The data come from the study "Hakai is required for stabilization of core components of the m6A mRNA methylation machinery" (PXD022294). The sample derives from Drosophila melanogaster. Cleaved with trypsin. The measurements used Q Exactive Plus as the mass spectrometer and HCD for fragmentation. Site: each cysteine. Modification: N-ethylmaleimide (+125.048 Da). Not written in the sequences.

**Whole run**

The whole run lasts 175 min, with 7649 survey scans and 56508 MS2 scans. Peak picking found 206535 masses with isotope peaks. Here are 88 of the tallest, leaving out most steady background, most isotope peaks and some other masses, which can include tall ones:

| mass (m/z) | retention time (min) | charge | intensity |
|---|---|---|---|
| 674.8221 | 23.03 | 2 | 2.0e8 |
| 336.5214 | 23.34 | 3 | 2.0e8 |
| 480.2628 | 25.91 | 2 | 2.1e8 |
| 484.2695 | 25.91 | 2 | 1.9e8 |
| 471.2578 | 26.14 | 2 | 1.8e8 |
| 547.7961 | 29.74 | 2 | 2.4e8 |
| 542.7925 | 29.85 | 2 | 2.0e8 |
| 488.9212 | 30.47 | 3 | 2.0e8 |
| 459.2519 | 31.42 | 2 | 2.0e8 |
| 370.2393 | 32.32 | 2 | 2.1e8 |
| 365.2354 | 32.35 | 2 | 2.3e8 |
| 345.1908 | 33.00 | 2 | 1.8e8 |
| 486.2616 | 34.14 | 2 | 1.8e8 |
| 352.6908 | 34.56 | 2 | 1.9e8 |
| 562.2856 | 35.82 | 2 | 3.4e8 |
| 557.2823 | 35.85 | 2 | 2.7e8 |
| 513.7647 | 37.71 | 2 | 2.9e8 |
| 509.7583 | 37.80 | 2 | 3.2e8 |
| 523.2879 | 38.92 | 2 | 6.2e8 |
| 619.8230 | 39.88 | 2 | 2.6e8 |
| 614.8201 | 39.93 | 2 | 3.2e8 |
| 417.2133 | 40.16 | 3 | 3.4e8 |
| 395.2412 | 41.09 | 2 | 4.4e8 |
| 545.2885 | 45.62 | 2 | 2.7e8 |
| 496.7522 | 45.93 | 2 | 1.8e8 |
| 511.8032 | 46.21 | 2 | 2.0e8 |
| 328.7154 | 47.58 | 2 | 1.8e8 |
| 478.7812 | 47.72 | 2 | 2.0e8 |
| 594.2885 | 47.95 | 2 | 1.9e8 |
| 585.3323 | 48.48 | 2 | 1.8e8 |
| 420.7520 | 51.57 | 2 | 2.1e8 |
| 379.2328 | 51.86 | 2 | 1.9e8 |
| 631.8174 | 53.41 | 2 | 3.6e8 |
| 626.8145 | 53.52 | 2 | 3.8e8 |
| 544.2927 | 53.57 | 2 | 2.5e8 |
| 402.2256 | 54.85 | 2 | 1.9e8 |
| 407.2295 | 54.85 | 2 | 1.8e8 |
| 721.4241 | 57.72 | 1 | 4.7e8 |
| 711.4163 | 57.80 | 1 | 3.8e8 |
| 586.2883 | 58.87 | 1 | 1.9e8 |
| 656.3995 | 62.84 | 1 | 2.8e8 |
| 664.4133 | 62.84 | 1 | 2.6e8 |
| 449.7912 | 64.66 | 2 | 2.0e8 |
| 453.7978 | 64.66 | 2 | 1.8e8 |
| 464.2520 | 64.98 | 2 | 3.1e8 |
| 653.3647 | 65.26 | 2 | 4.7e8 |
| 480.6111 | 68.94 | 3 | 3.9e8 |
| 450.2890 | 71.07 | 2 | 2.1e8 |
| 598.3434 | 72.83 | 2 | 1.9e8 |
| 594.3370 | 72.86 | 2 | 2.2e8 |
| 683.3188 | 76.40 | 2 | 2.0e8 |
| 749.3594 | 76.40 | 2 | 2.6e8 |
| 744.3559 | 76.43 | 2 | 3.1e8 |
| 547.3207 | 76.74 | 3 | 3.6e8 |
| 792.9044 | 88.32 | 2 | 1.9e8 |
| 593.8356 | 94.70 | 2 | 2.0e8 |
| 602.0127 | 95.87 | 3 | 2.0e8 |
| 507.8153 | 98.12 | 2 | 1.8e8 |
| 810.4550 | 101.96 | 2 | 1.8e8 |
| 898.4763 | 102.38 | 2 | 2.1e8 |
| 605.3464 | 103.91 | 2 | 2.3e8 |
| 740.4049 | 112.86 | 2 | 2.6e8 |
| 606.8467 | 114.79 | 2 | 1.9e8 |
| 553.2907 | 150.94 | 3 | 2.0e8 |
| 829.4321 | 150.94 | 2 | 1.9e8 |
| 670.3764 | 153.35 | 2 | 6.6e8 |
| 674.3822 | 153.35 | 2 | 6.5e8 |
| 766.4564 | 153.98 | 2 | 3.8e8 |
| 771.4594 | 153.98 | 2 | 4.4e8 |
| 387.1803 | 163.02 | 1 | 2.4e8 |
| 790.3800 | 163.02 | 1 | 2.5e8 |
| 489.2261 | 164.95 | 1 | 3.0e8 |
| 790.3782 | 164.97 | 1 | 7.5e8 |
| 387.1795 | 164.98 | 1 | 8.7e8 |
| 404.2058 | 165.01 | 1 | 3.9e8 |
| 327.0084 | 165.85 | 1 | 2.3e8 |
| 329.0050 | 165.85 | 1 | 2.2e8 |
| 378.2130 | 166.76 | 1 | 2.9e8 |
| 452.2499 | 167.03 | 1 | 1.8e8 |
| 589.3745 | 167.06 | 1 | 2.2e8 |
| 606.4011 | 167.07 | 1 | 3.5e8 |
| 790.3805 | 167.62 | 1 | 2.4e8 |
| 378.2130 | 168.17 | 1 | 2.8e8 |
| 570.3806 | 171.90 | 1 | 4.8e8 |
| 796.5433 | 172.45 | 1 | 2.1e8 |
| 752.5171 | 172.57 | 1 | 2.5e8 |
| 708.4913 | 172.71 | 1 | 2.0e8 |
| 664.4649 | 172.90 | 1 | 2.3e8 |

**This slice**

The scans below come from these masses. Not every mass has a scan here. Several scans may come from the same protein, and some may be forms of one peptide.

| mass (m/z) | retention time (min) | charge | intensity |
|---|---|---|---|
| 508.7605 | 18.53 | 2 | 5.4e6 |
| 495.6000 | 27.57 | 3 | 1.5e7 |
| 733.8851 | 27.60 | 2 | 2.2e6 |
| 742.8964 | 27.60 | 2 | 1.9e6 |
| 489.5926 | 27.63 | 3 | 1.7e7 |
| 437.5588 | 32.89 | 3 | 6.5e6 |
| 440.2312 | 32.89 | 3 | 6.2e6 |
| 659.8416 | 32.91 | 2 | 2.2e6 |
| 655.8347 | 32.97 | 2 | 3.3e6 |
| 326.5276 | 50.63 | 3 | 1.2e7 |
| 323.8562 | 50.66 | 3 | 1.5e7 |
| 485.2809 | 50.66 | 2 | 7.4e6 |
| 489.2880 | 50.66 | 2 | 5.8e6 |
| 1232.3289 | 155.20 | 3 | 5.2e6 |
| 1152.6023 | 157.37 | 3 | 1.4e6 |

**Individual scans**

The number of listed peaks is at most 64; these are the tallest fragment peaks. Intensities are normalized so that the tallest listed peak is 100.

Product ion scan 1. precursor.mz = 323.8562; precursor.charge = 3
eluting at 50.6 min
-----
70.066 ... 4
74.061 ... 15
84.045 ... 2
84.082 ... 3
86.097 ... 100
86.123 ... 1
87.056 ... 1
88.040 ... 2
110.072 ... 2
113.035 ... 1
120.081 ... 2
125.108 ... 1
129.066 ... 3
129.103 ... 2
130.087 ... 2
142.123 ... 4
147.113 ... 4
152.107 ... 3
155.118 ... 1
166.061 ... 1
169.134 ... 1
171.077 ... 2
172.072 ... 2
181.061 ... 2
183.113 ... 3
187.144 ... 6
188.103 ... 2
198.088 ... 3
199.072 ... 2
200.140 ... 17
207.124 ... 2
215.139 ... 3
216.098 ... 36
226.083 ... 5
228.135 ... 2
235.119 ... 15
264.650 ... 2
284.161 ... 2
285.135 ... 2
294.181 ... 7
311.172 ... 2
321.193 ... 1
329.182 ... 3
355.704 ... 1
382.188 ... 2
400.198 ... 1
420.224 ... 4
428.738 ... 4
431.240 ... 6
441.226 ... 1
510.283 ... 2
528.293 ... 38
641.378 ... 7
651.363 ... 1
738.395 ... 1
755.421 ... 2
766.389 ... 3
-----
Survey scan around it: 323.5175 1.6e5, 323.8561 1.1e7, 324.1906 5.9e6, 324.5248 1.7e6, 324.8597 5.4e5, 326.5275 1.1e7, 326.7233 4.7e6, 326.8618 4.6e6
Interpretation: LTNIPHFK
Match confidence: secure
Labelled peaks: 147.11 (y1); 74.06 (y1^2); 294.18 (y2); 431.24 (y3); 528.29 (y4); 264.65 (y4^2); 641.38 (y5); 321.19 (y5^2); 755.42 (y6); 428.74 (y7^2); 215.14 (b2); 329.18 (b3); 129.10 (y1-18); 130.09 (y1-17); 510.28 (y4-18); 738.40 (y6-17); 420.22 (y7-17^2); 311.17 (b3-18); 187.14 (a2); 188.10 (TN-28 internal); 198.09 (TN-18 internal); 200.14 (NI-28 internal); 207.12 (PH-28 internal); 216.10 (TN internal); 228.14 (NI internal); 235.12 (PH internal); 285.14 (HF internal); 382.19 (PHF internal); 70.07 (imm P); 84.08 (imm K-17); 86.10 (imm L/I); 87.06 (imm N); 110.07 (imm H); 120.08 (imm F)

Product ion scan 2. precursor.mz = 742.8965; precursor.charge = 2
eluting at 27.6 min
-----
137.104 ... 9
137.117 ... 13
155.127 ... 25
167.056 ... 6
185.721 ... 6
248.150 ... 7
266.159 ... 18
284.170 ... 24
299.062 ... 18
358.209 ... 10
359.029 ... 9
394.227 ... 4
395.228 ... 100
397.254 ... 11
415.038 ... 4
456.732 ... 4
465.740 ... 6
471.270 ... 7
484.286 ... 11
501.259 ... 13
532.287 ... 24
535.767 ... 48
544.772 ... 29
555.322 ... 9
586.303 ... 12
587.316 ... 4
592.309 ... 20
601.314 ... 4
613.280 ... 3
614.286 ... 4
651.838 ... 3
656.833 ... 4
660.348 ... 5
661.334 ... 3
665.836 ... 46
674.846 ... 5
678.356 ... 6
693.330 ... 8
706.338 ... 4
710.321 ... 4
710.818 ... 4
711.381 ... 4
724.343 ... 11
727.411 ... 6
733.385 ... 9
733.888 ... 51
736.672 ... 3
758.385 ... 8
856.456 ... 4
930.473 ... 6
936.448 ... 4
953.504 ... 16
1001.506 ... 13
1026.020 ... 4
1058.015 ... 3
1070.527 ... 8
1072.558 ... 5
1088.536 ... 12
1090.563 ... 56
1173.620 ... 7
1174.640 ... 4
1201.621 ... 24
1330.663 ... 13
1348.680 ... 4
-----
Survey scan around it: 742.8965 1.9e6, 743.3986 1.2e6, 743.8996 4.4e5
Interpretation: R[Label:13C(6)15N(4)]IDHPETAASIEK[Label:13C(6)15N(2)]
Match confidence: secure
Labelled peaks: 155.13 (y1); 284.17 (y2); 397.25 (y3); 484.29 (y4); 555.32 (y5); 727.41 (y7); 856.46 (y8); 953.50 (y9); 1090.56 (y10); 395.23 (b3); 532.29 (b4); 758.39 (b6); 930.47 (b8); 465.74 (b8^2); 1001.51 (b9); 501.26 (b9^2); 1088.54 (b10); 544.77 (b10^2); 1201.62 (b11); 601.31 (b11^2); 1330.66 (b12); 665.84 (b12^2); 137.12 (y1-18); 266.16 (y2-18); 1072.56 (y10-18); 456.73 (b8-18^2); 1070.53 (b10-18); 535.77 (b10-18^2); 592.31 (b11-18^2); 656.83 (b12-18^2); 1173.62 (a11); 733.89 (prec-18^2)

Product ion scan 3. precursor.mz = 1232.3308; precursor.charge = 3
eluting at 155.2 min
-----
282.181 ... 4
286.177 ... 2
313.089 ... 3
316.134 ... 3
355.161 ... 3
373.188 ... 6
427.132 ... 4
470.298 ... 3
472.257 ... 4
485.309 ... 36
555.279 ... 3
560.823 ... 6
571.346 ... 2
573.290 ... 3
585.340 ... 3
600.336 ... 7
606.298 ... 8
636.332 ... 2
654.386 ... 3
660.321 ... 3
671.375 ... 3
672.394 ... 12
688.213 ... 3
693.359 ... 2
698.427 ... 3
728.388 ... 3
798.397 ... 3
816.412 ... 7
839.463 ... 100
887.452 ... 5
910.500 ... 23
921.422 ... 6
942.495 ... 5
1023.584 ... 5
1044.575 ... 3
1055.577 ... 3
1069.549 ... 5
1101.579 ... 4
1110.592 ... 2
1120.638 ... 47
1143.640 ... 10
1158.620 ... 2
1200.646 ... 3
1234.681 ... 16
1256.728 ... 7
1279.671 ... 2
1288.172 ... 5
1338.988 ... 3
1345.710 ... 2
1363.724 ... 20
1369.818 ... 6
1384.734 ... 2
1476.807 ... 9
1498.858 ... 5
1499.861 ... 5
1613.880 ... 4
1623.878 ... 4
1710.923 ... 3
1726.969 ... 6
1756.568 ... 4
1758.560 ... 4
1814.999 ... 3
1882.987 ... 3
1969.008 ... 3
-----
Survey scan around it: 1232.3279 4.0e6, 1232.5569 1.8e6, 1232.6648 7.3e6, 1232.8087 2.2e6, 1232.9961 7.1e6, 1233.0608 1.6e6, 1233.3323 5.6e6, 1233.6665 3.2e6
Interpretation: LKEVTTPFQVLLEDISGNSFIENPLAPAADPQLK
Match confidence: secure
Labelled peaks: 485.31 (y4); 600.34 (y5); 671.38 (y6); 839.46 (y8); 910.50 (y9); 1023.58 (y10); 1120.64 (y11); 560.82 (y11^2); 1234.68 (y12); 1363.72 (y13); 1476.81 (y14); 1623.88 (y15); 1710.92 (y16); 1969.01 (y19); 470.30 (b4); 571.35 (b5); 286.18 (b5^2); 672.39 (b6); 1044.58 (b9); 1143.64 (b10); 1256.73 (b11); 1369.82 (b12); 1498.86 (b13); 1613.88 (b14); 1726.97 (b15); 1288.17 (b23^2); 1345.71 (y13-18); 654.39 (b6-18); 1101.58 (b20-17^2); 1384.73 (b25-17^2); 282.18 (PLA internal); 355.16 (PAAD internal); 373.19 (PFQ internal); 472.26 (PFQV internal); 585.34 (PFQVL internal); 698.43 (PFQVLL internal); 1499.86 (b13 M+1)

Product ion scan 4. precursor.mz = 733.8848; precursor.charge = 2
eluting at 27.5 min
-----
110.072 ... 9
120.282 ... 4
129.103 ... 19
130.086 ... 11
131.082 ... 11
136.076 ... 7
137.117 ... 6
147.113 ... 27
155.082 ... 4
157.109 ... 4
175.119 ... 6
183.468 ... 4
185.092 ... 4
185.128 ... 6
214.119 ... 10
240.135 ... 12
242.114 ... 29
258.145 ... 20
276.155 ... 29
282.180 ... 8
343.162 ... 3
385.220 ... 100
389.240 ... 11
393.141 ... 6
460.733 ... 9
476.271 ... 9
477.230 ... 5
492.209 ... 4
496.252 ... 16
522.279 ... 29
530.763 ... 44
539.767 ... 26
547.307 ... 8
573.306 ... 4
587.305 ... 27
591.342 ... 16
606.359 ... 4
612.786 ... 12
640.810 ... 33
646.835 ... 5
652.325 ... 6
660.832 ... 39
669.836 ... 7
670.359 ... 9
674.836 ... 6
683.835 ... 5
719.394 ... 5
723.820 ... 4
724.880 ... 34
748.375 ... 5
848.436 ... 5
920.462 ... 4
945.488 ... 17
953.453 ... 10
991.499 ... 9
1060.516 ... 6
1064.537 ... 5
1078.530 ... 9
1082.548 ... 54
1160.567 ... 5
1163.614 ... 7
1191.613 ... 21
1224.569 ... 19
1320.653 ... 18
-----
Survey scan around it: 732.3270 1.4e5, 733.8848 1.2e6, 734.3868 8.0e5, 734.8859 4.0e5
Interpretation: RIDHPETAASIEK
Match confidence: secure
Labelled peaks: 147.11 (y1); 276.16 (y2); 389.24 (y3); 476.27 (y4); 547.31 (y5); 719.39 (y7); 848.44 (y8); 945.49 (y9); 1082.55 (y10); 385.22 (b3); 522.28 (b4); 748.38 (b6); 920.46 (b8); 460.73 (b8^2); 991.50 (b9); 496.25 (b9^2); 1078.53 (b10); 539.77 (b10^2); 1191.61 (b11); 1320.65 (b12); 660.83 (b12^2); 129.10 (y1-18); 130.09 (y1-17); 258.15 (y2-18); 1064.54 (y10-18); 646.84 (y12-18^2); 1060.52 (b10-18); 530.76 (b10-18^2); 587.31 (b11-18^2); 652.33 (b12-17^2); 1163.61 (a11); 724.88 (prec-18^2); 110.07 (imm H)

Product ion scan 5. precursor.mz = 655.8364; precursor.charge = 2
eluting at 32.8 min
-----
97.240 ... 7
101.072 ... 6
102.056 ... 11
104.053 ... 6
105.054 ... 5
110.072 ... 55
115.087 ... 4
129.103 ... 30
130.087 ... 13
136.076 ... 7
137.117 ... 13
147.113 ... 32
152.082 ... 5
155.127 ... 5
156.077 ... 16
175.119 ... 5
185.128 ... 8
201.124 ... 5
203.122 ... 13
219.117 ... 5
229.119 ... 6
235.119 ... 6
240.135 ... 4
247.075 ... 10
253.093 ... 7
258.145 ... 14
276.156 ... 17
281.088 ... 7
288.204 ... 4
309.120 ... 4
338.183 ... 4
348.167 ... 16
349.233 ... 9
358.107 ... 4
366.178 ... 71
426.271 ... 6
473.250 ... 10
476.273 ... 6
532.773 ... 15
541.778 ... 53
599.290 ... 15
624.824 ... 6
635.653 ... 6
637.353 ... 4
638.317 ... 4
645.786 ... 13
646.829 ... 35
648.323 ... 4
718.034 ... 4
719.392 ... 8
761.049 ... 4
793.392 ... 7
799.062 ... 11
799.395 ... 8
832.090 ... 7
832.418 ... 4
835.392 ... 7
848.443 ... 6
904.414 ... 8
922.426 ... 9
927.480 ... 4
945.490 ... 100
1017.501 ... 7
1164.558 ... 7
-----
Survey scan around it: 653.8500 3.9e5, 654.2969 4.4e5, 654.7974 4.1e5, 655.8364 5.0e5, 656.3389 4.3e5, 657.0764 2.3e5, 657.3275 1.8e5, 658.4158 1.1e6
Relative to scan 4, this peptide measures about 156.10 Da lighter. Shared peaks include that scan's y1, y2, y4, y7, y8 and y9. Moved by the same mass: that scan's b3 to 229.12 (b2 here), b4 to 366.18 (b3 here), b9 to 835.39 (b8 here), b10 to 922.43 (b9 here), b12 to 1164.56 (b11 here).
Interpretation: IDHPETAASIEK
Match confidence: secure
Labelled peaks: 147.11 (y1); 276.16 (y2); 476.27 (y4); 719.39 (y7); 848.44 (y8); 945.49 (y9); 473.25 (y9^2); 541.78 (y10^2); 599.29 (y11^2); 229.12 (b2); 366.18 (b3); 835.39 (b8); 922.43 (b9); 1164.56 (b11); 129.10 (y1-18); 130.09 (y1-17); 258.15 (y2-18); 927.48 (y9-18); 532.77 (y10-18^2); 348.17 (b3-18); 904.41 (b9-18); 1017.50 (b10-18); 201.12 (a2); 338.18 (a3); 646.83 (prec-18^2); 235.12 (HP internal); 253.09 (DH internal); 102.06 (imm E); 110.07 (imm H)

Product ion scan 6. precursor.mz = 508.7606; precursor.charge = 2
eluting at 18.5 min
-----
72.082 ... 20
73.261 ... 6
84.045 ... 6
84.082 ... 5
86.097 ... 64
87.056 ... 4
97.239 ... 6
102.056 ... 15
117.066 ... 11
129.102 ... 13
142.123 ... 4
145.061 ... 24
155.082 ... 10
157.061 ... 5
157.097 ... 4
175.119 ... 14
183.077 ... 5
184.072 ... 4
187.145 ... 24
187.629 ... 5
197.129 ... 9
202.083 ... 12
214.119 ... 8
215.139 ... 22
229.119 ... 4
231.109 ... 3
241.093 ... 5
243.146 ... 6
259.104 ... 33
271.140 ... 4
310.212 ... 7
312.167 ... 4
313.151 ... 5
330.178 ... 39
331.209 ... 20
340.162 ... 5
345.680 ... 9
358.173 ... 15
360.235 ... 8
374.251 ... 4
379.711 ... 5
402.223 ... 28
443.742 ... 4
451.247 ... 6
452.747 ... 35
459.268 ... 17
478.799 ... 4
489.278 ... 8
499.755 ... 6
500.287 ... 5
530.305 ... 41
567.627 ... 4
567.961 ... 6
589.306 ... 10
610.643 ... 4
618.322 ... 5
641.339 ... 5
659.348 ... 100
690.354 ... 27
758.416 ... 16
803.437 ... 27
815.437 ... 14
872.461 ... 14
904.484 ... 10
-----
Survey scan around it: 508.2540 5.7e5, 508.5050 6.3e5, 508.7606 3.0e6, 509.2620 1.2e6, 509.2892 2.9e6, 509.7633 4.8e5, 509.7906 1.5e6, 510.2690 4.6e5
Interpretation: SGGGVEAQGVR
Match confidence: secure
Labelled peaks: 175.12 (y1); 331.21 (y3); 459.27 (y4); 530.31 (y5); 659.35 (y6); 330.18 (y6^2); 758.42 (y7); 379.71 (y7^2); 815.44 (y8); 872.46 (y9); 145.06 (b2); 202.08 (b3); 259.10 (b4); 358.17 (b5); 641.34 (y6-18); 184.07 (b3-18); 241.09 (b4-18); 340.16 (b5-18); 117.07 (a2); 231.11 (a4); 499.76 (prec-18^2); 129.10 (GV-28 internal); 157.10 (GV internal); 214.12 (GGV internal); 229.12 (VE internal); 271.14 (GGGV internal); 72.08 (imm V); 84.05 (imm E-18); 102.06 (imm E)

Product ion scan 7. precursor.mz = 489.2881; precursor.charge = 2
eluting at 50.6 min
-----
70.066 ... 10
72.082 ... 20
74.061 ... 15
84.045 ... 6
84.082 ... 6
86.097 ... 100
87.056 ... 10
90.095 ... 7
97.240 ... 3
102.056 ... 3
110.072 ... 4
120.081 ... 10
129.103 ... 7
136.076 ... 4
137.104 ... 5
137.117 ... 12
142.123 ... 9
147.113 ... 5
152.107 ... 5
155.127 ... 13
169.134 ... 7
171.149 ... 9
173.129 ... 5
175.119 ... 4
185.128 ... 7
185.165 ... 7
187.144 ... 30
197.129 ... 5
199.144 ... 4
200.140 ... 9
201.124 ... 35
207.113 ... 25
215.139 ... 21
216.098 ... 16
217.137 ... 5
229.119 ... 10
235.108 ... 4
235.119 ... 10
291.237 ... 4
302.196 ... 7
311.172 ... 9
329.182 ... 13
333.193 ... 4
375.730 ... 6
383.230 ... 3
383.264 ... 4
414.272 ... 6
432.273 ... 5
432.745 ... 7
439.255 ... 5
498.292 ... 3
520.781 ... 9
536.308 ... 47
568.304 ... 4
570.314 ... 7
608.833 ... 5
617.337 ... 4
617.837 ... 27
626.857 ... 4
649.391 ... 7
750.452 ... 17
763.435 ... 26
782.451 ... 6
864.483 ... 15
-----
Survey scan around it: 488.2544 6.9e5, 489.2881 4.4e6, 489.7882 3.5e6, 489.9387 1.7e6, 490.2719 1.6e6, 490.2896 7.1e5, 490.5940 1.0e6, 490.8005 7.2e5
Relative to scan 1, the neutral mass is about 8.01 Da heavier. Recurring here: that scan's b2 and b3. Shifted by that mass: scan 1's y1 to 155.13, y2 to 302.20, y3 to 439.26, y4 to 536.31, y5 to 649.39.
Interpretation: LTNIPHFK[Label:13C(6)15N(2)]
Match confidence: secure
Labelled peaks: 155.13 (y1); 302.20 (y2); 439.26 (y3); 536.31 (y4); 649.39 (y5); 763.44 (y6); 864.48 (y7); 432.75 (y7^2); 215.14 (b2); 329.18 (b3); 137.12 (y1-18); 197.13 (b2-18); 311.17 (b3-18); 187.14 (a2); 216.10 (TN internal); 235.12 (PH internal); 70.07 (imm P); 74.06 (imm T); 86.10 (imm L/I); 87.06 (imm N); 110.07 (imm H); 120.08 (imm F)

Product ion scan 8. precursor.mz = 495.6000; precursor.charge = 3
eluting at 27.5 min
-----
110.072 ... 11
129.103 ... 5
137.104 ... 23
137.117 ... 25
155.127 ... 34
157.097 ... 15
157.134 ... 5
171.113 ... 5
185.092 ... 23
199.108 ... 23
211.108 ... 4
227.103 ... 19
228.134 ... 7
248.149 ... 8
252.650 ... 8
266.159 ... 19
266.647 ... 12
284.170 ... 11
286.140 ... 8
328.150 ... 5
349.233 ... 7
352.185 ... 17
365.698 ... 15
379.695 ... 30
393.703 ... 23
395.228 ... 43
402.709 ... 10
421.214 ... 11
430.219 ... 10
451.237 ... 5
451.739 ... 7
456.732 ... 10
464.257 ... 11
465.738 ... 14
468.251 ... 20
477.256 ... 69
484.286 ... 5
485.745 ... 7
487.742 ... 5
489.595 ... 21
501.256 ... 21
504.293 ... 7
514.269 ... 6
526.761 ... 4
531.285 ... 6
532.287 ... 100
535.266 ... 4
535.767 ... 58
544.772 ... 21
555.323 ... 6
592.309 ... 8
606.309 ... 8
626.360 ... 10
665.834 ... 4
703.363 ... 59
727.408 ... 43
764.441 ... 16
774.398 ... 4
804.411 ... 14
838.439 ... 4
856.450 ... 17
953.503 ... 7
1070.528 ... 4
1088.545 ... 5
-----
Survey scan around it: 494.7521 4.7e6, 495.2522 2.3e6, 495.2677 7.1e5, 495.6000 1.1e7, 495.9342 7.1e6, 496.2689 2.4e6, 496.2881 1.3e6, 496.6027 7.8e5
The same neutral mass as scan 2, in a different charge state and at about the same time. Shared peaks include that scan's b12^2, y1, y2, y4, y5, y7, y8 and y9.
Interpretation: R[Label:13C(6)15N(4)]IDHPETAASIEK[Label:13C(6)15N(2)]
Match confidence: secure
Labelled peaks: 155.13 (y1); 284.17 (y2); 484.29 (y4); 555.32 (y5); 626.36 (y6); 727.41 (y7); 856.45 (y8); 953.50 (y9); 477.26 (y9^2); 395.23 (b3); 532.29 (b4); 266.65 (b4^2); 379.70 (b6^2); 430.22 (b7^2); 465.74 (b8^2); 501.26 (b9^2); 1088.55 (b10); 544.77 (b10^2); 665.83 (b12^2); 137.12 (y1-18); 266.16 (y2-18); 838.44 (y8-18); 468.25 (y9-18^2); 421.21 (b7-18^2); 456.73 (b8-18^2); 1070.53 (b10-18); 535.77 (b10-18^2); 592.31 (b11-18^2); 504.29 (a4); 489.60 (prec-18^3); 199.11 (PE-28 internal); 227.10 (PE internal); 328.15 (PET internal); 110.07 (imm H)

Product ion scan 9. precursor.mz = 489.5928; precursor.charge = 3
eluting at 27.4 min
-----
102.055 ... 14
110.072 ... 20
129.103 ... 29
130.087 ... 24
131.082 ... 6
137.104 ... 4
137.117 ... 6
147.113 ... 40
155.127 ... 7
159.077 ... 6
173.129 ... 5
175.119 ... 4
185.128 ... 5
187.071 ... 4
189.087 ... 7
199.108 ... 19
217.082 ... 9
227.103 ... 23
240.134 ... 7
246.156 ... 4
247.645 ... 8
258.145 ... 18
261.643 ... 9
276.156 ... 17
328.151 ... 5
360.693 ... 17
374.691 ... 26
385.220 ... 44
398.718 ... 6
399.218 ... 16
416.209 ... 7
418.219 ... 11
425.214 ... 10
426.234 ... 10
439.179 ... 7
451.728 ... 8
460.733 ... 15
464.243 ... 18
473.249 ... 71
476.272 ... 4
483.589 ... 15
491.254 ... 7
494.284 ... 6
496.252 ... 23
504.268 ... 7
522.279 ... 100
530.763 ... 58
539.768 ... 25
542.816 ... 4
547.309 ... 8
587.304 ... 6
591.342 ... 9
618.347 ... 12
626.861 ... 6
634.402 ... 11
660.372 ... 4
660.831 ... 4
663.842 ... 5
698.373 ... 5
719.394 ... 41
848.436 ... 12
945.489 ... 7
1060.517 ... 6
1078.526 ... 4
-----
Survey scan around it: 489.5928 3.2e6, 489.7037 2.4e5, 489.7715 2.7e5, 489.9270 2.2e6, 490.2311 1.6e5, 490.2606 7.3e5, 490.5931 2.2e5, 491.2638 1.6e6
Same neutral mass as scan 4, at another charge and at about the same time. The peaks in common include scan 4's b12^2, y1, y2, y4, y5, y7, y8 and y9.
Interpretation: RIDHPETAASIEK
Match confidence: secure
Labelled peaks: 147.11 (y1); 276.16 (y2); 476.27 (y4); 547.31 (y5); 618.35 (y6); 719.39 (y7); 848.44 (y8); 945.49 (y9); 473.25 (y9^2); 385.22 (b3); 522.28 (b4); 261.64 (b4^2); 374.69 (b6^2); 425.21 (b7^2); 460.73 (b8^2); 496.25 (b9^2); 1078.53 (b10); 539.77 (b10^2); 660.83 (b12^2); 129.10 (y1-18); 130.09 (y1-17); 258.15 (y2-18); 464.24 (y9-18^2); 504.27 (b4-18); 416.21 (b7-18^2); 451.73 (b8-18^2); 1060.52 (b10-18); 530.76 (b10-18^2); 587.30 (b11-18^2); 494.28 (a4); 483.59 (prec-18^3); 131.08 (AS-28 internal); 159.08 (AS internal); 199.11 (PE-28 internal); 227.10 (PE internal); 328.15 (PET internal); 102.06 (imm E); 110.07 (imm H)

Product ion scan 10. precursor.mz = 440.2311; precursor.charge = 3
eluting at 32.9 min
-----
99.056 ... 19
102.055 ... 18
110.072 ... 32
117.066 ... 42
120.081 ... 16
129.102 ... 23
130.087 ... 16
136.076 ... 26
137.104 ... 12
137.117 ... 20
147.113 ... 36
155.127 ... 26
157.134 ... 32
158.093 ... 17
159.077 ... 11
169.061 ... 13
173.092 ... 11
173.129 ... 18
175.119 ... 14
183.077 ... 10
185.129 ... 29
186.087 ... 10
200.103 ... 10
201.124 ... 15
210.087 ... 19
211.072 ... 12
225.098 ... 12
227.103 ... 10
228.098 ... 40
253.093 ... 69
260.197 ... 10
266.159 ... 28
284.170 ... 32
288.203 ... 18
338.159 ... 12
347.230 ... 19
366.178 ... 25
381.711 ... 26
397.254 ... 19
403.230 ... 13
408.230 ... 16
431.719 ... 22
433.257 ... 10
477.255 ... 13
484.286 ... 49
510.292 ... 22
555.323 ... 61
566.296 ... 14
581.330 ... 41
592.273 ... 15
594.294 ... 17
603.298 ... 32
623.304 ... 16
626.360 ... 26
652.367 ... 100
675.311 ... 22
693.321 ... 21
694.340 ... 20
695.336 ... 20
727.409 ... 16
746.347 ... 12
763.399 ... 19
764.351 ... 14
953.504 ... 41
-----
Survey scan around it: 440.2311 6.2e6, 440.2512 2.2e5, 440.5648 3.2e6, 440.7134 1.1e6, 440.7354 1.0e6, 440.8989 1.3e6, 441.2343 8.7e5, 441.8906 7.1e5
Relative to scan 5, the neutral mass is about 8.01 Da heavier. Recurring here: scan 5's b3. Shifted by that mass: that scan's y1 to 155.13, y2 to 284.17, y4 to 484.29, y7 to 727.41, y9 to 953.50.
Interpretation: IDHPETAASIEK[Label:13C(6)15N(2)]
Match confidence: secure
Labelled peaks: 155.13 (y1); 284.17 (y2); 397.25 (y3); 484.29 (y4); 555.32 (y5); 626.36 (y6); 727.41 (y7); 953.50 (y9); 477.26 (y9^2); 603.30 (y11^2); 366.18 (b3); 592.27 (b5); 693.32 (b6); 764.35 (b7); 137.12 (y1-18); 266.16 (y2-18); 594.29 (y11-18^2); 675.31 (b6-18); 338.16 (b6-18^2); 746.35 (b7-18); 201.12 (a2); 102.06 (imm E); 110.07 (imm H)

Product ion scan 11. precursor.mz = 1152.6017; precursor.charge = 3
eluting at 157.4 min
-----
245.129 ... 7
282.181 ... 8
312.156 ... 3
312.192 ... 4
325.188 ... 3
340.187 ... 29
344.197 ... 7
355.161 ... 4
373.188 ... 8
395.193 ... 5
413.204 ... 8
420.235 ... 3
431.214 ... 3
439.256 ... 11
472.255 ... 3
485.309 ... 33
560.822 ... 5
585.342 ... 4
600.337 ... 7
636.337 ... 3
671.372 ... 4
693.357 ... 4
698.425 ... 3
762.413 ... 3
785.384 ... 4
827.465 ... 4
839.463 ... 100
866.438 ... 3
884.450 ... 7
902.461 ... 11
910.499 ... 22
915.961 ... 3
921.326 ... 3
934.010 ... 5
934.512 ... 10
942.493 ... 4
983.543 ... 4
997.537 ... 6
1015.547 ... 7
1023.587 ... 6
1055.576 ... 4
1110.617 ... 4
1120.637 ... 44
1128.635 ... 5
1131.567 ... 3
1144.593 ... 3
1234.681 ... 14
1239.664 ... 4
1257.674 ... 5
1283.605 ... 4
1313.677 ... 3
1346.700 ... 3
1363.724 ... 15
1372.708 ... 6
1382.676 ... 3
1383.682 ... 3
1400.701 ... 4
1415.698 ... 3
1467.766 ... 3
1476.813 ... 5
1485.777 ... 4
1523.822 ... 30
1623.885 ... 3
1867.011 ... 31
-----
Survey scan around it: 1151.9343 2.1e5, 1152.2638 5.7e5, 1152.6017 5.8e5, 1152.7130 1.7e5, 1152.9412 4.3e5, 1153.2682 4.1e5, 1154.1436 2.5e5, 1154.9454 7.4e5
Interpretation: EVTTPFQVLLEDISGNSFIENPLAPAADPQLK with an M+2 precursor
Match confidence: secure
Labelled peaks: 485.31 (y4); 600.34 (y5); 671.37 (y6); 839.46 (y8); 420.24 (y8^2); 910.50 (y9); 1023.59 (y10); 1120.64 (y11); 560.82 (y11^2); 1234.68 (y12); 1363.72 (y13); 1476.81 (y14); 1623.89 (y15); 431.21 (b4); 902.46 (b8); 1015.55 (b9); 1128.64 (b10); 1257.67 (b11); 1372.71 (b12); 1485.78 (b13); 1346.70 (y13-17); 312.16 (b3-18); 413.20 (b4-18); 785.38 (b7-18); 884.45 (b8-18); 997.54 (b9-18); 1110.62 (b10-18); 1239.66 (b11-18); 1467.77 (b13-18); 245.13 (PF internal); 282.18 (PLA internal); 325.19 (NPL internal); 355.16 (PAAD internal); 373.19 (PFQ internal); 472.26 (PFQV internal); 585.34 (PFQVL internal); 698.43 (PFQVLL internal)

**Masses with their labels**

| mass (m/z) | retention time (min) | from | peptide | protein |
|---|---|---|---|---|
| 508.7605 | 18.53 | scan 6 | SGGGVEAQGVR | Zpr1 |
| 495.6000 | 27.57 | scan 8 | R[Label:13C(6)15N(4)]IDHPETAASIEK[Label:13C(6)15N(2)] | Zpr1 |
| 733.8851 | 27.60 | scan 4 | RIDHPETAASIEK | Zpr1 |
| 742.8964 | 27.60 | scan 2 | R[Label:13C(6)15N(4)]IDHPETAASIEK[Label:13C(6)15N(2)] | Zpr1 |
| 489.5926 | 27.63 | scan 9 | RIDHPETAASIEK | Zpr1 |
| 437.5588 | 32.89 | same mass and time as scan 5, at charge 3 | IDHPETAASIEK | Zpr1 |
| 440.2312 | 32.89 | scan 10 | IDHPETAASIEK[Label:13C(6)15N(2)] | Zpr1 |
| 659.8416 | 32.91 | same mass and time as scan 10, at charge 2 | IDHPETAASIEK[Label:13C(6)15N(2)] | Zpr1 |
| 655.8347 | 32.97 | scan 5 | IDHPETAASIEK | Zpr1 |
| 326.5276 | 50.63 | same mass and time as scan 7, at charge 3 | LTNIPHFK[Label:13C(6)15N(2)] | Zpr1 |
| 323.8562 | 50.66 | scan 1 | LTNIPHFK | Zpr1 |
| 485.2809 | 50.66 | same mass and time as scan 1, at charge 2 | LTNIPHFK | Zpr1 |
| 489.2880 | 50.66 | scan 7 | LTNIPHFK[Label:13C(6)15N(2)] | Zpr1 |
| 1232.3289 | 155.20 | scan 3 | LKEVTTPFQVLLEDISGNSFIENPLAPAADPQLK | Zpr1 |
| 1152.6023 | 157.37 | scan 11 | EVTTPFQVLLEDISGNSFIENPLAPAADPQLK with an M+2 precursor | Zpr1 |

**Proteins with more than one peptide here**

- Scans 1, 2, 3, 4, 5, 6, 7, 8, 9, 10 and 11: 6 peptides of Zinc finger protein ZPR1 (Zpr1, Q9W379). These scans cover residues 157-169, 177-210, 274-281 and 302-312 of its 457 residues.